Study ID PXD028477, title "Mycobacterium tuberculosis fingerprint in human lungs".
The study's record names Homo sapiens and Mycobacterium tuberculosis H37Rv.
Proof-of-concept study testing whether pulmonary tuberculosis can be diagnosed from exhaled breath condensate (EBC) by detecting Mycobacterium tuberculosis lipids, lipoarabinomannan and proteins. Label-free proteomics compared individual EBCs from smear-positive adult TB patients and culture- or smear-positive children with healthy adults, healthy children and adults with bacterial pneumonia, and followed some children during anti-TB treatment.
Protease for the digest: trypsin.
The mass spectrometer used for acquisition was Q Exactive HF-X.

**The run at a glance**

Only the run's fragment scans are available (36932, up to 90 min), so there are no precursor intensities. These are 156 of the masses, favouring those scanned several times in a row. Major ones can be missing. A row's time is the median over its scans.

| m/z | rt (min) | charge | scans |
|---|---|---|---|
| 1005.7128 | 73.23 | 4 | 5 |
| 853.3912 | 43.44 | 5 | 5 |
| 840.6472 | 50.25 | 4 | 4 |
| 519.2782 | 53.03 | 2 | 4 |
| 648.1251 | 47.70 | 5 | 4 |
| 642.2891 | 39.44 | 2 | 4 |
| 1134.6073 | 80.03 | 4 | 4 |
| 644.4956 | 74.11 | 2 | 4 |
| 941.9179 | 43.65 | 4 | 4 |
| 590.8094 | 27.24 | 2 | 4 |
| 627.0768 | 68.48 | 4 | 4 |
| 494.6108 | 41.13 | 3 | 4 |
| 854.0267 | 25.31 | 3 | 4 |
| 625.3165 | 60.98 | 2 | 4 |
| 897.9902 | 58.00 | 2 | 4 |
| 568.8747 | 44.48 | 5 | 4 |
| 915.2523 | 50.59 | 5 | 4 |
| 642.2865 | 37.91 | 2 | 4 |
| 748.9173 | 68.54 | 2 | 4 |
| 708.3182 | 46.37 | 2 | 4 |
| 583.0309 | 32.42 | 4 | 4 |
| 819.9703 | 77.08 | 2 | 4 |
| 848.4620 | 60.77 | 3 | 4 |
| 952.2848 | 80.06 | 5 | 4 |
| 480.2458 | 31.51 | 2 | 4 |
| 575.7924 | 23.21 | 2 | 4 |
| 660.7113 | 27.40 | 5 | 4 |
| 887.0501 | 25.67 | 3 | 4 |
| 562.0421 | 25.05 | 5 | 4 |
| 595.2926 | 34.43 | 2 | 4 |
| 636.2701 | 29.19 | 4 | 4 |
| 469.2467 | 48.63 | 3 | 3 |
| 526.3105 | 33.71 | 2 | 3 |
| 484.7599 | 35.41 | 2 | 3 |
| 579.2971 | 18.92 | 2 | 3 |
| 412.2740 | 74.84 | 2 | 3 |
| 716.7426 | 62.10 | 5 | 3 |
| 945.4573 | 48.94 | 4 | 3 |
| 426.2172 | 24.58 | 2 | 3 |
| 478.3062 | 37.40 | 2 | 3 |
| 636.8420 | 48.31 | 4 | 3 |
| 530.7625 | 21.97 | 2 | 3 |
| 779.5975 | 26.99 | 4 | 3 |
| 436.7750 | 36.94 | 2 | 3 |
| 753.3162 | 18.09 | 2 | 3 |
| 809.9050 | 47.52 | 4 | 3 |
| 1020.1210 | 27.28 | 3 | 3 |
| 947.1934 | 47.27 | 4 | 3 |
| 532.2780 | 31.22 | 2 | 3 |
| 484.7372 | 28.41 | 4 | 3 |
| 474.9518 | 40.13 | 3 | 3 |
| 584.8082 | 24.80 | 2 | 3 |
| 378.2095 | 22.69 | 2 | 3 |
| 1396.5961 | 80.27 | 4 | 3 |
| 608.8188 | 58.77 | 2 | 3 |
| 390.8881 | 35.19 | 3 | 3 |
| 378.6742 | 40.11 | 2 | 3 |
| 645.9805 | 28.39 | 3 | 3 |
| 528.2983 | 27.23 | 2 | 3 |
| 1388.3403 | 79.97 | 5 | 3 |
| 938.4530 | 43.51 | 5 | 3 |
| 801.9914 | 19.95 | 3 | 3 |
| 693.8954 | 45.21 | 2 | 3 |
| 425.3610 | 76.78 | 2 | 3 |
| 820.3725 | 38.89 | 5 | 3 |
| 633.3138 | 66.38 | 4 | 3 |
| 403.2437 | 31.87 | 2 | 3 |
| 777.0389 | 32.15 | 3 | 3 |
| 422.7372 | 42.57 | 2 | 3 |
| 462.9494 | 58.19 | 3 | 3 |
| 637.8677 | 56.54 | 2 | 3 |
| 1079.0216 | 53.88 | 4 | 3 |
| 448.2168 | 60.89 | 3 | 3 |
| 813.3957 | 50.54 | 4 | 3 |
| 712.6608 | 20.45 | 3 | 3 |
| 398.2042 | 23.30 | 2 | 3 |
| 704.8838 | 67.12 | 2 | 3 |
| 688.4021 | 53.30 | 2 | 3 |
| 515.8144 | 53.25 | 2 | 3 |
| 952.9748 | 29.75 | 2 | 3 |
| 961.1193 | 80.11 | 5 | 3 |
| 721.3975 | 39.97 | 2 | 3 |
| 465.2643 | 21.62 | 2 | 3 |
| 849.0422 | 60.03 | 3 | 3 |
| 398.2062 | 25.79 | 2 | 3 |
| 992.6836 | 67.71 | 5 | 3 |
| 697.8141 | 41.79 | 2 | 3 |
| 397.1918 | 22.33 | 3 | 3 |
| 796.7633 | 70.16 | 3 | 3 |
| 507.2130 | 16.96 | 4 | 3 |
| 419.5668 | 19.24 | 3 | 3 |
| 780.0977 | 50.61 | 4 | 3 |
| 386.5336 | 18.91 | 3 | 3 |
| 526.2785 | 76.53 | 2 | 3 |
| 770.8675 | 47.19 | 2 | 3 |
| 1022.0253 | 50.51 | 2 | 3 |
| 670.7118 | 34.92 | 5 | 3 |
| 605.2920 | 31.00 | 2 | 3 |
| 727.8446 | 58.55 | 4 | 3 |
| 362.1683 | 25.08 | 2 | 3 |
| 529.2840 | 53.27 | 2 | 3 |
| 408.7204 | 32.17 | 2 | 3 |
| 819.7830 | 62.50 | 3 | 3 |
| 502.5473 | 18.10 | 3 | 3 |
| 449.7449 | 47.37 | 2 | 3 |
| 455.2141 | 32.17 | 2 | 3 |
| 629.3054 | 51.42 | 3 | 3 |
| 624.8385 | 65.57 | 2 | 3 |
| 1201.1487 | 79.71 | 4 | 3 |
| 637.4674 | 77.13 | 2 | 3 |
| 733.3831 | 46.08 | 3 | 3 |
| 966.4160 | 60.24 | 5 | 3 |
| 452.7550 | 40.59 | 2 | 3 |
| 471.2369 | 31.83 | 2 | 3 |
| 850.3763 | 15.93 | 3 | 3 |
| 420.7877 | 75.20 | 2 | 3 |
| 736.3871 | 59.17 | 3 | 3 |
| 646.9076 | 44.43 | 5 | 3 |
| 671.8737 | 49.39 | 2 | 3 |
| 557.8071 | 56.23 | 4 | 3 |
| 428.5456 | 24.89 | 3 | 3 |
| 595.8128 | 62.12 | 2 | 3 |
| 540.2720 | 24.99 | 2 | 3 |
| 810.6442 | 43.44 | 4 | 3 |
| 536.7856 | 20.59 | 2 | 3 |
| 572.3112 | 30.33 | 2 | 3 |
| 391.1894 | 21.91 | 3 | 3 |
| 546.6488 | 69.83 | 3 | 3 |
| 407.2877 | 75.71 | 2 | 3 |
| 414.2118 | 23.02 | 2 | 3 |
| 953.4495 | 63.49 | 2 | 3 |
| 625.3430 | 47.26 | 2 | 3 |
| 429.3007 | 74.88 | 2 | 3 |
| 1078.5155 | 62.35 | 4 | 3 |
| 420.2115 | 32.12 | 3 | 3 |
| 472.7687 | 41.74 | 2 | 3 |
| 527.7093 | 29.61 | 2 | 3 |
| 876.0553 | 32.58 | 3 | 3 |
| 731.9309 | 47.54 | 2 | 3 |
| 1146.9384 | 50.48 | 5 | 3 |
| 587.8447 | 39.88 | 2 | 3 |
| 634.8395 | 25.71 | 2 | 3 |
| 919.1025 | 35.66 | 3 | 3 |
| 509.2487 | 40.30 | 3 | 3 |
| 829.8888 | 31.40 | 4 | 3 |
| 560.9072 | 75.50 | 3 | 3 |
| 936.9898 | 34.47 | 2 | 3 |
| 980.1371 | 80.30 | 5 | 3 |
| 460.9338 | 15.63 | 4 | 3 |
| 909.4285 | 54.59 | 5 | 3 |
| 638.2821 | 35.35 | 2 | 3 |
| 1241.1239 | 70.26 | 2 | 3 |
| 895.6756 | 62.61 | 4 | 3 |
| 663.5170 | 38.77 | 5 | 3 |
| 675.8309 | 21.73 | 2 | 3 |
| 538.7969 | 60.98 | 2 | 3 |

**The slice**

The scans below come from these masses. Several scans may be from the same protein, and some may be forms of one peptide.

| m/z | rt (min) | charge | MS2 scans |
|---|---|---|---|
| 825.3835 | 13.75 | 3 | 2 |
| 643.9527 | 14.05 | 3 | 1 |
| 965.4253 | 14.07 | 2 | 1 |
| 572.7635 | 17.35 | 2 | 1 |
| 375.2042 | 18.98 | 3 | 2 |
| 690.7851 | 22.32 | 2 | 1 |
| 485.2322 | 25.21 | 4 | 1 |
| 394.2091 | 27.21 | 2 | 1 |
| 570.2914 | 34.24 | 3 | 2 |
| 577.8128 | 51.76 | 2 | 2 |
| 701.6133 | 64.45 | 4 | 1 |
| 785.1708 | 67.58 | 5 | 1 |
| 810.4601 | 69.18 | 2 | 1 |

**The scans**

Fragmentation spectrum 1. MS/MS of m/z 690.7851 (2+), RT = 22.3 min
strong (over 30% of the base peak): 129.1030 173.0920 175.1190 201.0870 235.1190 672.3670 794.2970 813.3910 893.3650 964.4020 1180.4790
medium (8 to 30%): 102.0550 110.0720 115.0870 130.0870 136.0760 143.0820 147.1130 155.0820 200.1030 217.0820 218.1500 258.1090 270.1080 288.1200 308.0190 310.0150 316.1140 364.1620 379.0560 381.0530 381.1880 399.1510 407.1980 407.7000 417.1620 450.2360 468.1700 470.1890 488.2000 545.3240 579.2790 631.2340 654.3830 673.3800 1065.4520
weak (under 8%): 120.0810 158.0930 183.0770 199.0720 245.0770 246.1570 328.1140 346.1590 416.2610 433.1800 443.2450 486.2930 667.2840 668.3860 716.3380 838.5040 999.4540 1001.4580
Leading candidate: AEDTAVYYC[+119.0041]AR
Match confidence: 0.90
From: Immunoglobulin alpha-2 heavy chain (P0DOX2) (or a close relative)
Identified fragments:
mz,ion
175.1190,y1
246.1570,y2
468.1700,y3
631.2340,y4
794.2970,y5
893.3650,y6
964.4020,y7
1065.4520,y8
1180.4790,y9
201.0870,b2
316.1140,b3
417.1620,b4
488.2000,b5
158.0930,y1-NH3
183.0770,b2-H2O
399.1510,b4-H2O
470.1890,b5-H2O
173.0920,a2
288.1200,a3
199.0720,internal DT-H2O
217.0820,internal DT
245.0770,internal ED
102.0550,immonium E
136.0760,immonium Y

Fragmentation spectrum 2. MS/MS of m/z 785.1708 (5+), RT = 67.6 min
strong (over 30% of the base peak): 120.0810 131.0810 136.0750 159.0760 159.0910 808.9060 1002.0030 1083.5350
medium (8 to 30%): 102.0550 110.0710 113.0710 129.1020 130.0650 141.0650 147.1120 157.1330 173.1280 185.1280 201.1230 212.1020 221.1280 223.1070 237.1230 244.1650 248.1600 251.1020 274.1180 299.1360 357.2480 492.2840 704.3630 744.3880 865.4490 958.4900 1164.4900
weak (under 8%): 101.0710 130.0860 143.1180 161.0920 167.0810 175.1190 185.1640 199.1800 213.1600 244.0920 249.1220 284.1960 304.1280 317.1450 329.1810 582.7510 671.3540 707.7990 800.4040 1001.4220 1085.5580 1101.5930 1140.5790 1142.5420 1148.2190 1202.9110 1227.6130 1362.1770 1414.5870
Leading candidate: ASASYYEQYHSLNEIYSWIEFITERHPDMLTK
Match confidence: 0.90
From: Carboxypeptidase B2 (CPB2, Q96IY4)
Identified fragments:
mz,ion
147.1120,y1
248.1600,y2
492.2840,y4
704.3630,y6
1227.6130,y10
744.3880,y12++
808.9060,y13++
865.4490,y14++
958.4900,y15++
1002.0030,y16++
1083.5350,y17++
1148.2190,y27+++
159.0760,b2
317.1450,b4
129.1020,y1-H2O
130.0860,y1-NH3
141.0650,b2-H2O
212.1020,b3-H2O
299.1360,b4-H2O
131.0810,a2
173.1280,internal SL-CO
201.1230,internal SL
223.1070,internal SY-CO
244.0920,internal NE
251.1020,internal SY
274.1180,internal SW
101.0710,immonium Q
102.0550,immonium E
110.0710,immonium H
120.0810,immonium F
136.0750,immonium Y
159.0910,immonium W

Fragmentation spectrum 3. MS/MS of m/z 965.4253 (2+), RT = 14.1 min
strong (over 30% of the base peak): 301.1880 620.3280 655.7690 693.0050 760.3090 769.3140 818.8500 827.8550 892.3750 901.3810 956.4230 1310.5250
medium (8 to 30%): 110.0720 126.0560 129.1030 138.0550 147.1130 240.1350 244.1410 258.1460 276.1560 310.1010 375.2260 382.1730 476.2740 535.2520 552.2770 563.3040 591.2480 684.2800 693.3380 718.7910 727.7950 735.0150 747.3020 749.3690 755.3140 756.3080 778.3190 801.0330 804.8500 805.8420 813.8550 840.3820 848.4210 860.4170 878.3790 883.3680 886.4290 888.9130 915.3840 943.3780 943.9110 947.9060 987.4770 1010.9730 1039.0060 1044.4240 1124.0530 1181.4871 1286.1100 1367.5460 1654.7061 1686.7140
Leading candidate: RSYSC[+57.0215]QVM[+31.9898]HEGSTVEK
Match confidence: 0.85
From: Immunoglobulin lambda-like polypeptide 1 (IGLL1, P15814)
Identified fragments:
mz,ion
147.1130,y1
276.1560,y2
375.2260,y3
476.2740,y4
563.3040,y5
620.3280,y6
749.3690,y7
886.4290,y8
1686.7140,y14
244.1410,b2
1044.4240,b8
1181.4871,b9
591.2480,b9++
1310.5250,b10
655.7690,b10++
1367.5460,b11
684.2800,b11++
727.7950,b12++
778.3190,b13++
1654.7061,b14
827.8550,b14++
892.3750,b15++
129.1030,y1-H2O
258.1460,y2-H2O
878.3790,y15-H2O++
718.7910,b12-H2O++
769.3140,b13-H2O++
818.8500,b14-H2O++
883.3680,b15-H2O++
956.4230,p-H2O++
110.0720,immonium H

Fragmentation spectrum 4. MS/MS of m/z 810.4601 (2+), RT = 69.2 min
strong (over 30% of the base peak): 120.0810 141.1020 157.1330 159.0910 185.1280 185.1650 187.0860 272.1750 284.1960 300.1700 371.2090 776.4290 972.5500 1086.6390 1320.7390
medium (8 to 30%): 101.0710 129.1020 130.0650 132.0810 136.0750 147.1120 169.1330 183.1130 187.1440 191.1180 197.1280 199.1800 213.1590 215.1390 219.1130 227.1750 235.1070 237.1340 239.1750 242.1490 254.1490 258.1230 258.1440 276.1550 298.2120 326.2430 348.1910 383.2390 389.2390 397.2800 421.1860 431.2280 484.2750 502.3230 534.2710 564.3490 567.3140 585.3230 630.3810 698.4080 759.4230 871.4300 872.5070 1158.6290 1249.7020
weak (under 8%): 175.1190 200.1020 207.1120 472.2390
Leading candidate: LWAYLTIEQLLEK
Match confidence: 0.99
From: Inter-alpha-trypsin inhibitor heavy chain H3 (ITIH3, Q06033)
Identified fragments:
mz,ion
147.1120,y1
276.1550,y2
389.2390,y3
502.3230,y4
630.3810,y5
759.4230,y6
872.5070,y7
1086.6390,y9
1249.7020,y10
1320.7390,y11
300.1700,b2
371.2090,b3
534.2710,b4
129.1020,y1-H2O
258.1440,y2-H2O
272.1750,a2
348.1910,internal AYL
421.1860,internal WAY
472.2390,internal TIEQ
484.2750,internal IEQL
101.0710,immonium Q
136.0750,immonium Y
159.0910,immonium W

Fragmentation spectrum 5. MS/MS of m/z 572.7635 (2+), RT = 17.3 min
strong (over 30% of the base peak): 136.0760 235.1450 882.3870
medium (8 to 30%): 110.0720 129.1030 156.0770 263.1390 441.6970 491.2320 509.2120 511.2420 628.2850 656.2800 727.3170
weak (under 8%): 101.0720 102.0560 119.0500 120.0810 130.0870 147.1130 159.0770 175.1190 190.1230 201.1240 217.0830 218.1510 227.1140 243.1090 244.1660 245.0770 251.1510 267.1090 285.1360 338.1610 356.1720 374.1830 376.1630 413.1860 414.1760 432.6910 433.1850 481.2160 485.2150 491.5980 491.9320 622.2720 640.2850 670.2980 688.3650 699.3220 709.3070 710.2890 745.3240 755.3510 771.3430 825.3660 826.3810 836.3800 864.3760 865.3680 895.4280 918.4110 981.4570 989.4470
Leading candidate: YVGGQEHFAH
Match confidence: 0.99
From: Alpha-1-acid glycoprotein 1 (ORM1, P02763)
Identified fragments:
mz,ion
156.0770,y1
227.1140,y2
374.1830,y3
511.2420,y4
640.2850,y5
825.3660,y7
413.1860,y7++
882.3870,y8
441.6970,y8++
981.4570,y9
491.2320,y9++
263.1390,b2
771.3430,b7
918.4110,b8
989.4470,b9
356.1720,y3-H2O
622.2720,y5-H2O
376.1630,y6-NH3++
864.3760,y8-H2O
865.3680,y8-NH3
432.6910,y8-H2O++
433.1850,y8-NH3++
235.1450,a2
243.1090,internal GGQ
267.1090,internal EH
285.1360,internal HF
414.1760,internal EHF
485.2150,internal EHFA
101.0720,immonium Q
102.0560,immonium E
110.0720,immonium H
120.0810,immonium F
136.0760,immonium Y

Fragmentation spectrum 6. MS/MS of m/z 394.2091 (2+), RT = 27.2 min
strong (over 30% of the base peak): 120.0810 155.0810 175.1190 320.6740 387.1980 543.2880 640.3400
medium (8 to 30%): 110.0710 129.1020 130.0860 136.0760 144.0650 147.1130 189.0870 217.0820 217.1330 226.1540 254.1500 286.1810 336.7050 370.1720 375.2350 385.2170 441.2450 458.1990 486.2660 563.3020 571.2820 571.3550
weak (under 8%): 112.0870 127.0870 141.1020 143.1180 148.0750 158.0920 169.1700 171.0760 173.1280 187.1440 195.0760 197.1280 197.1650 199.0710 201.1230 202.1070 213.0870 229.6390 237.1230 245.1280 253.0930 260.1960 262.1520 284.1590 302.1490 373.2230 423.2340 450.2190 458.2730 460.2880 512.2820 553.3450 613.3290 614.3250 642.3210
Leading candidate: FPSPSPR
Match confidence: 0.55
Identified fragments:
mz,ion
175.1190,y1
543.2880,y5
640.3400,y6
320.6740,y6++
245.1280,b2
158.0920,y1-NH3
217.1330,a2
112.0870,immonium R-NH3
120.0810,immonium F

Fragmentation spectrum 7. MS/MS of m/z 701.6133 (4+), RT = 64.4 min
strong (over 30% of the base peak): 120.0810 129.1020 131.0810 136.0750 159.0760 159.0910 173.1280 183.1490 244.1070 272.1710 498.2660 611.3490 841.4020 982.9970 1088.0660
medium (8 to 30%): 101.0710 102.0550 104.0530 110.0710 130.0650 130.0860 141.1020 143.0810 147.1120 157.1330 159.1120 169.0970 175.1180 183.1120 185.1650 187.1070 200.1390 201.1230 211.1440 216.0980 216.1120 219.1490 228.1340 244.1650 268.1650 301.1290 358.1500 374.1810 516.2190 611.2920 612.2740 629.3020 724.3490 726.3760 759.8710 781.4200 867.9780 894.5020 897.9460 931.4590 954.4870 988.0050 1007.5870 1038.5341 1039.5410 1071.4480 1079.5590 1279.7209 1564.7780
Leading candidate: SAGWNIPM[+31.9898]AKLYKELPDPQESIQR
Match confidence: 0.25
Identified fragments:
mz,ion
175.1180,y1
1039.5410,y17++
1088.0660,y18++
159.0760,b2
216.0980,b3
516.2190,b5
629.3020,b6
498.2660,b13+++
1079.5590,y18-NH3++
611.2920,b6-H2O
612.2740,b6-NH3
131.0810,a2
358.1500,internal GWN
101.0710,immonium Q
102.0550,immonium E
104.0530,immonium M
136.0750,immonium Y
159.0910,immonium W

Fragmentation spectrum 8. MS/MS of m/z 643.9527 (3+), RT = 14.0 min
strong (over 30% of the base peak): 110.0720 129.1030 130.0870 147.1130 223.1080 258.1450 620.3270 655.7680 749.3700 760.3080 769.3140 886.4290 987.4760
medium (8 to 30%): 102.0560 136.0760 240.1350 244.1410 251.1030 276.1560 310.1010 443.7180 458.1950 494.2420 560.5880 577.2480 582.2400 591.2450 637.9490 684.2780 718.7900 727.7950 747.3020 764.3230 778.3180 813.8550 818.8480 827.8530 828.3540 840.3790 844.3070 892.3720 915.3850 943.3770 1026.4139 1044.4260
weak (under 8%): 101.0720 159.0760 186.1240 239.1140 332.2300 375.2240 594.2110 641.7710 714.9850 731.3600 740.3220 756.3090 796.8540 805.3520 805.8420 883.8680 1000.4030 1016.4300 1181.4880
The same neutral mass as scan 3, in a different charge state and at about the same time. Recurring here: that scan's b14++, b15++, y1, y2, y3, y6, y7 and y8.
Leading candidate: RSYSC[+57.0215]QVM[+31.9898]HEGSTVEK
Match confidence: 0.85
From: Immunoglobulin lambda-like polypeptide 1 (IGLL1, P15814)
Identified fragments:
mz,ion
147.1130,y1
276.1560,y2
375.2240,y3
620.3270,y6
749.3700,y7
886.4290,y8
443.7180,y8++
244.1410,b2
494.2420,b4
1044.4260,b8
1181.4880,b9
591.2450,b9++
655.7680,b10++
684.2780,b11++
727.7950,b12++
778.3180,b13++
827.8530,b14++
892.3720,b15++
129.1030,y1-H2O
130.0870,y1-NH3
258.1450,y2-H2O
731.3600,y7-H2O
764.3230,b6-H2O
1026.4139,b8-H2O
582.2400,b9-H2O++
718.7900,b12-H2O++
769.3140,b13-H2O++
818.8480,b14-H2O++
883.8680,b15-NH3++
1016.4300,a8
637.9490,p-H2O+++
223.1080,internal SY-CO
251.1030,internal SY
101.0720,immonium Q
102.0560,immonium E
110.0720,immonium H
136.0760,immonium Y
828.3540,b14++ isotope

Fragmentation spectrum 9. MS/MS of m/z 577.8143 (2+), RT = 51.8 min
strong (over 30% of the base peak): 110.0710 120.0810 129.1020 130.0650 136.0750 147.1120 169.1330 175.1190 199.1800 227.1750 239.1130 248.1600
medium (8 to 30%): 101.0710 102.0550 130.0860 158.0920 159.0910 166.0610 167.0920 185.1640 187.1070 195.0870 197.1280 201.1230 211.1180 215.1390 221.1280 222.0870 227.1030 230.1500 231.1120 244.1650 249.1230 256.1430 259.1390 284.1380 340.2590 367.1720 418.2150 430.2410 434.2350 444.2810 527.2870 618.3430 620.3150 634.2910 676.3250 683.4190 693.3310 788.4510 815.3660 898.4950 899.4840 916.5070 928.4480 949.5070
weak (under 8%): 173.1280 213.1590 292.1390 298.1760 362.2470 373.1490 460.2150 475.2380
Leading candidate: THQGLSSPVTK
Match confidence: 0.99
From: Immunoglobulin kappa light chain (P0DOX7) (or a close relative)
Identified fragments:
mz,ion
147.1120,y1
248.1600,y2
444.2810,y4
618.3430,y6
788.4510,y8
916.5070,y9
527.2870,y10++
239.1130,b2
367.1720,b3
129.1020,y1-H2O
130.0860,y1-NH3
230.1500,y2-H2O
898.4950,y9-H2O
899.4840,y9-NH3
693.3310,b7-H2O
211.1180,a2
298.1760,internal PVT
101.0710,immonium Q
110.0710,immonium H

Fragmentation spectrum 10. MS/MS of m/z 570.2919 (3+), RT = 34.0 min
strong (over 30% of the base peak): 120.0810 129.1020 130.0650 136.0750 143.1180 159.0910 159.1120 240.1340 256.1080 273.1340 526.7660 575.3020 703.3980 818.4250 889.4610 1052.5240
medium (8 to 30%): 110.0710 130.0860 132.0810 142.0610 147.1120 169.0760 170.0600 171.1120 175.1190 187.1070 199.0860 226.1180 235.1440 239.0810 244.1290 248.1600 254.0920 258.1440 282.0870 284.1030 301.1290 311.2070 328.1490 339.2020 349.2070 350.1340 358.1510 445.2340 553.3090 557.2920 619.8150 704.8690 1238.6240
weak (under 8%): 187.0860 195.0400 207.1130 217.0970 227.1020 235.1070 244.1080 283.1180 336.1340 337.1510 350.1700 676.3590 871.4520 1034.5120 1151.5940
Leading candidate: NWGLSVYADKPETTK
Match confidence: 0.99
From: Alpha-1-acid glycoprotein 1 (ORM1, P02763)
Identified fragments:
mz,ion
147.1120,y1
248.1600,y2
349.2070,y3
575.3020,y5
703.3980,y6
818.4250,y7
889.4610,y8
445.2340,y8++
1052.5240,y9
526.7660,y9++
1151.5940,y10
1238.6240,y11
619.8150,y11++
676.3590,y12++
704.8690,y13++
301.1290,b2
358.1510,b3
129.1020,y1-H2O
130.0860,y1-NH3
557.2920,y5-H2O
871.4520,y8-H2O
1034.5120,y9-H2O
283.1180,b2-H2O
284.1030,b2-NH3
273.1340,a2
143.1180,internal GL-CO
159.1120,internal SV-CO
171.1120,internal GL
187.1070,internal SV
207.1130,internal YA-CO
227.1020,internal PE
235.1070,internal YA
240.1340,internal GLS-H2O
244.1080,internal WG
244.1290,internal DK
258.1440,internal GLS
328.1490,internal PET
350.1340,internal YAD
350.1700,internal SVY
136.0750,immonium Y
159.0910,immonium W

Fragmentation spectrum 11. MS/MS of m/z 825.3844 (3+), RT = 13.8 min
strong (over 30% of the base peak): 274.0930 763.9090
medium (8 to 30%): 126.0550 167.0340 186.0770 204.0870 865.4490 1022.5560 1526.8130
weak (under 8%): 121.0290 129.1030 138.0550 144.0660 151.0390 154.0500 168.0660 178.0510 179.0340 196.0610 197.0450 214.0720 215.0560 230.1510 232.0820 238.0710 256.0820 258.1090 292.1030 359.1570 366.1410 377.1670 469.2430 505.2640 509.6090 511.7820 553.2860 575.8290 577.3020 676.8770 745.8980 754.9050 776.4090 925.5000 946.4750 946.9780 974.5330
Leading candidate: not identified

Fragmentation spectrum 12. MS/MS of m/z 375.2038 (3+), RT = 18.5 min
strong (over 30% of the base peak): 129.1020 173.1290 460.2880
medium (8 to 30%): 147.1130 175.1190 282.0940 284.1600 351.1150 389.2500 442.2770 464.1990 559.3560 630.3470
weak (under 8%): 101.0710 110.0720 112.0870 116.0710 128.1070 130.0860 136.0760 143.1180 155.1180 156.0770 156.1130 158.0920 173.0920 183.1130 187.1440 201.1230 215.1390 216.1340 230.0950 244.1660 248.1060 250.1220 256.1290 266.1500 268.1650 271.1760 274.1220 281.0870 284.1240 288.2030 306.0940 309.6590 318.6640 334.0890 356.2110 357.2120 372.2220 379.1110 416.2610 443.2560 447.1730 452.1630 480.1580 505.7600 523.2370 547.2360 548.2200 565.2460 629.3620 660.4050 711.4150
Leading candidate: not identified

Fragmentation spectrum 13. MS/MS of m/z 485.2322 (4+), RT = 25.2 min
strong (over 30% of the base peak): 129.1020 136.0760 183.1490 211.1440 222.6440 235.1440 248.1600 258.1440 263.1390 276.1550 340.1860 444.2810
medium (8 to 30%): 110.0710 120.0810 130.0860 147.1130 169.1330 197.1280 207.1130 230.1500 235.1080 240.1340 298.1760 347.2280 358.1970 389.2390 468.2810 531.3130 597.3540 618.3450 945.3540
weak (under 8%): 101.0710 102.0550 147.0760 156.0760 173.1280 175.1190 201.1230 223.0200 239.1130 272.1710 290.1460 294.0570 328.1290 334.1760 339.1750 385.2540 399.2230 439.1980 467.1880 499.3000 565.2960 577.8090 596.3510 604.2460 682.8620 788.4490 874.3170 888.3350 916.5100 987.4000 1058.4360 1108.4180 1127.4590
Relative to scan 9, the neutral mass is about 783.29 Da heavier. Shared peaks include scan 9's y1, y2, y4, y6, y8 and y9.
Leading candidate: VYAC[+119.0041]EVTHQGLSSPVTK
Match confidence: 0.85
From: Immunoglobulin kappa light chain (P0DOX7) (or a close relative)
Identified fragments:
mz,ion
147.1130,y1
248.1600,y2
347.2280,y3
444.2810,y4
222.6440,y4++
531.3130,y5
618.3450,y6
788.4490,y8
916.5100,y9
577.8090,y11++
263.1390,b2
334.1760,b3
604.2460,b10++
129.1020,y1-H2O
130.0860,y1-NH3
230.1500,y2-H2O
682.8620,y13-H2O++
235.1440,a2
169.1330,internal PV-CO
173.1280,internal VT-CO
197.1280,internal PV
201.1230,internal VT
207.1130,internal YA-CO
235.1080,internal YA
239.1130,internal TH
240.1340,internal GLS-H2O
258.1440,internal GLS
294.0570,internal AC[+119.0041]
298.1760,internal PVT
101.0710,immonium Q
102.0550,immonium E
110.0710,immonium H
136.0760,immonium Y

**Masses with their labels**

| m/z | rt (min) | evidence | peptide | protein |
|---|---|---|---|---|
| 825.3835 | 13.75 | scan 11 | unassigned | - |
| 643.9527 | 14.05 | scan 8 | RSYSC[+57.0215]QVM[+31.9898]HEGSTVEK | IGLL1 |
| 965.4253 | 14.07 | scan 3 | RSYSC[+57.0215]QVM[+31.9898]HEGSTVEK | IGLL1 |
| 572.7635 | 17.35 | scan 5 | YVGGQEHFAH | ORM1 |
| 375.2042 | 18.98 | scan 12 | unassigned | - |
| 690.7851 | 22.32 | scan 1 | AEDTAVYYC[+119.0041]AR | Immunoglobulin alpha-2 heavy chain (P0DOX2) (or a close relative) |
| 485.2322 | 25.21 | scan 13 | VYAC[+119.0041]EVTHQGLSSPVTK | Immunoglobulin kappa light chain (P0DOX7) (or a close relative) |
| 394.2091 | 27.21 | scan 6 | FPSPSPR (uncertain) | - |
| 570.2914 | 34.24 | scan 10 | NWGLSVYADKPETTK | ORM1 |
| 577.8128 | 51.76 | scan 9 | THQGLSSPVTK | Immunoglobulin kappa light chain (P0DOX7) (or a close relative) |
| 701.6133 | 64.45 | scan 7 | SAGWNIPM[+31.9898]AKLYKELPDPQESIQR (only a guess) | - |
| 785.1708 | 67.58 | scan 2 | ASASYYEQYHSLNEIYSWIEFITERHPDMLTK | CPB2 |
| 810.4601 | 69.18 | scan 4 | LWAYLTIEQLLEK | ITIH3 |

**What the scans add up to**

- Scans 5 and 10: 2 peptides of Alpha-1-acid glycoprotein 1 (ORM1, P02763). These scans cover residues 109-118 and 139-153 of its 201 residues.
- Scans 9 and 13: 2 peptides of Immunoglobulin kappa light chain (P0DOX7). These scans cover residues 191-207 of its 214 residues. Each could also come from a close relative.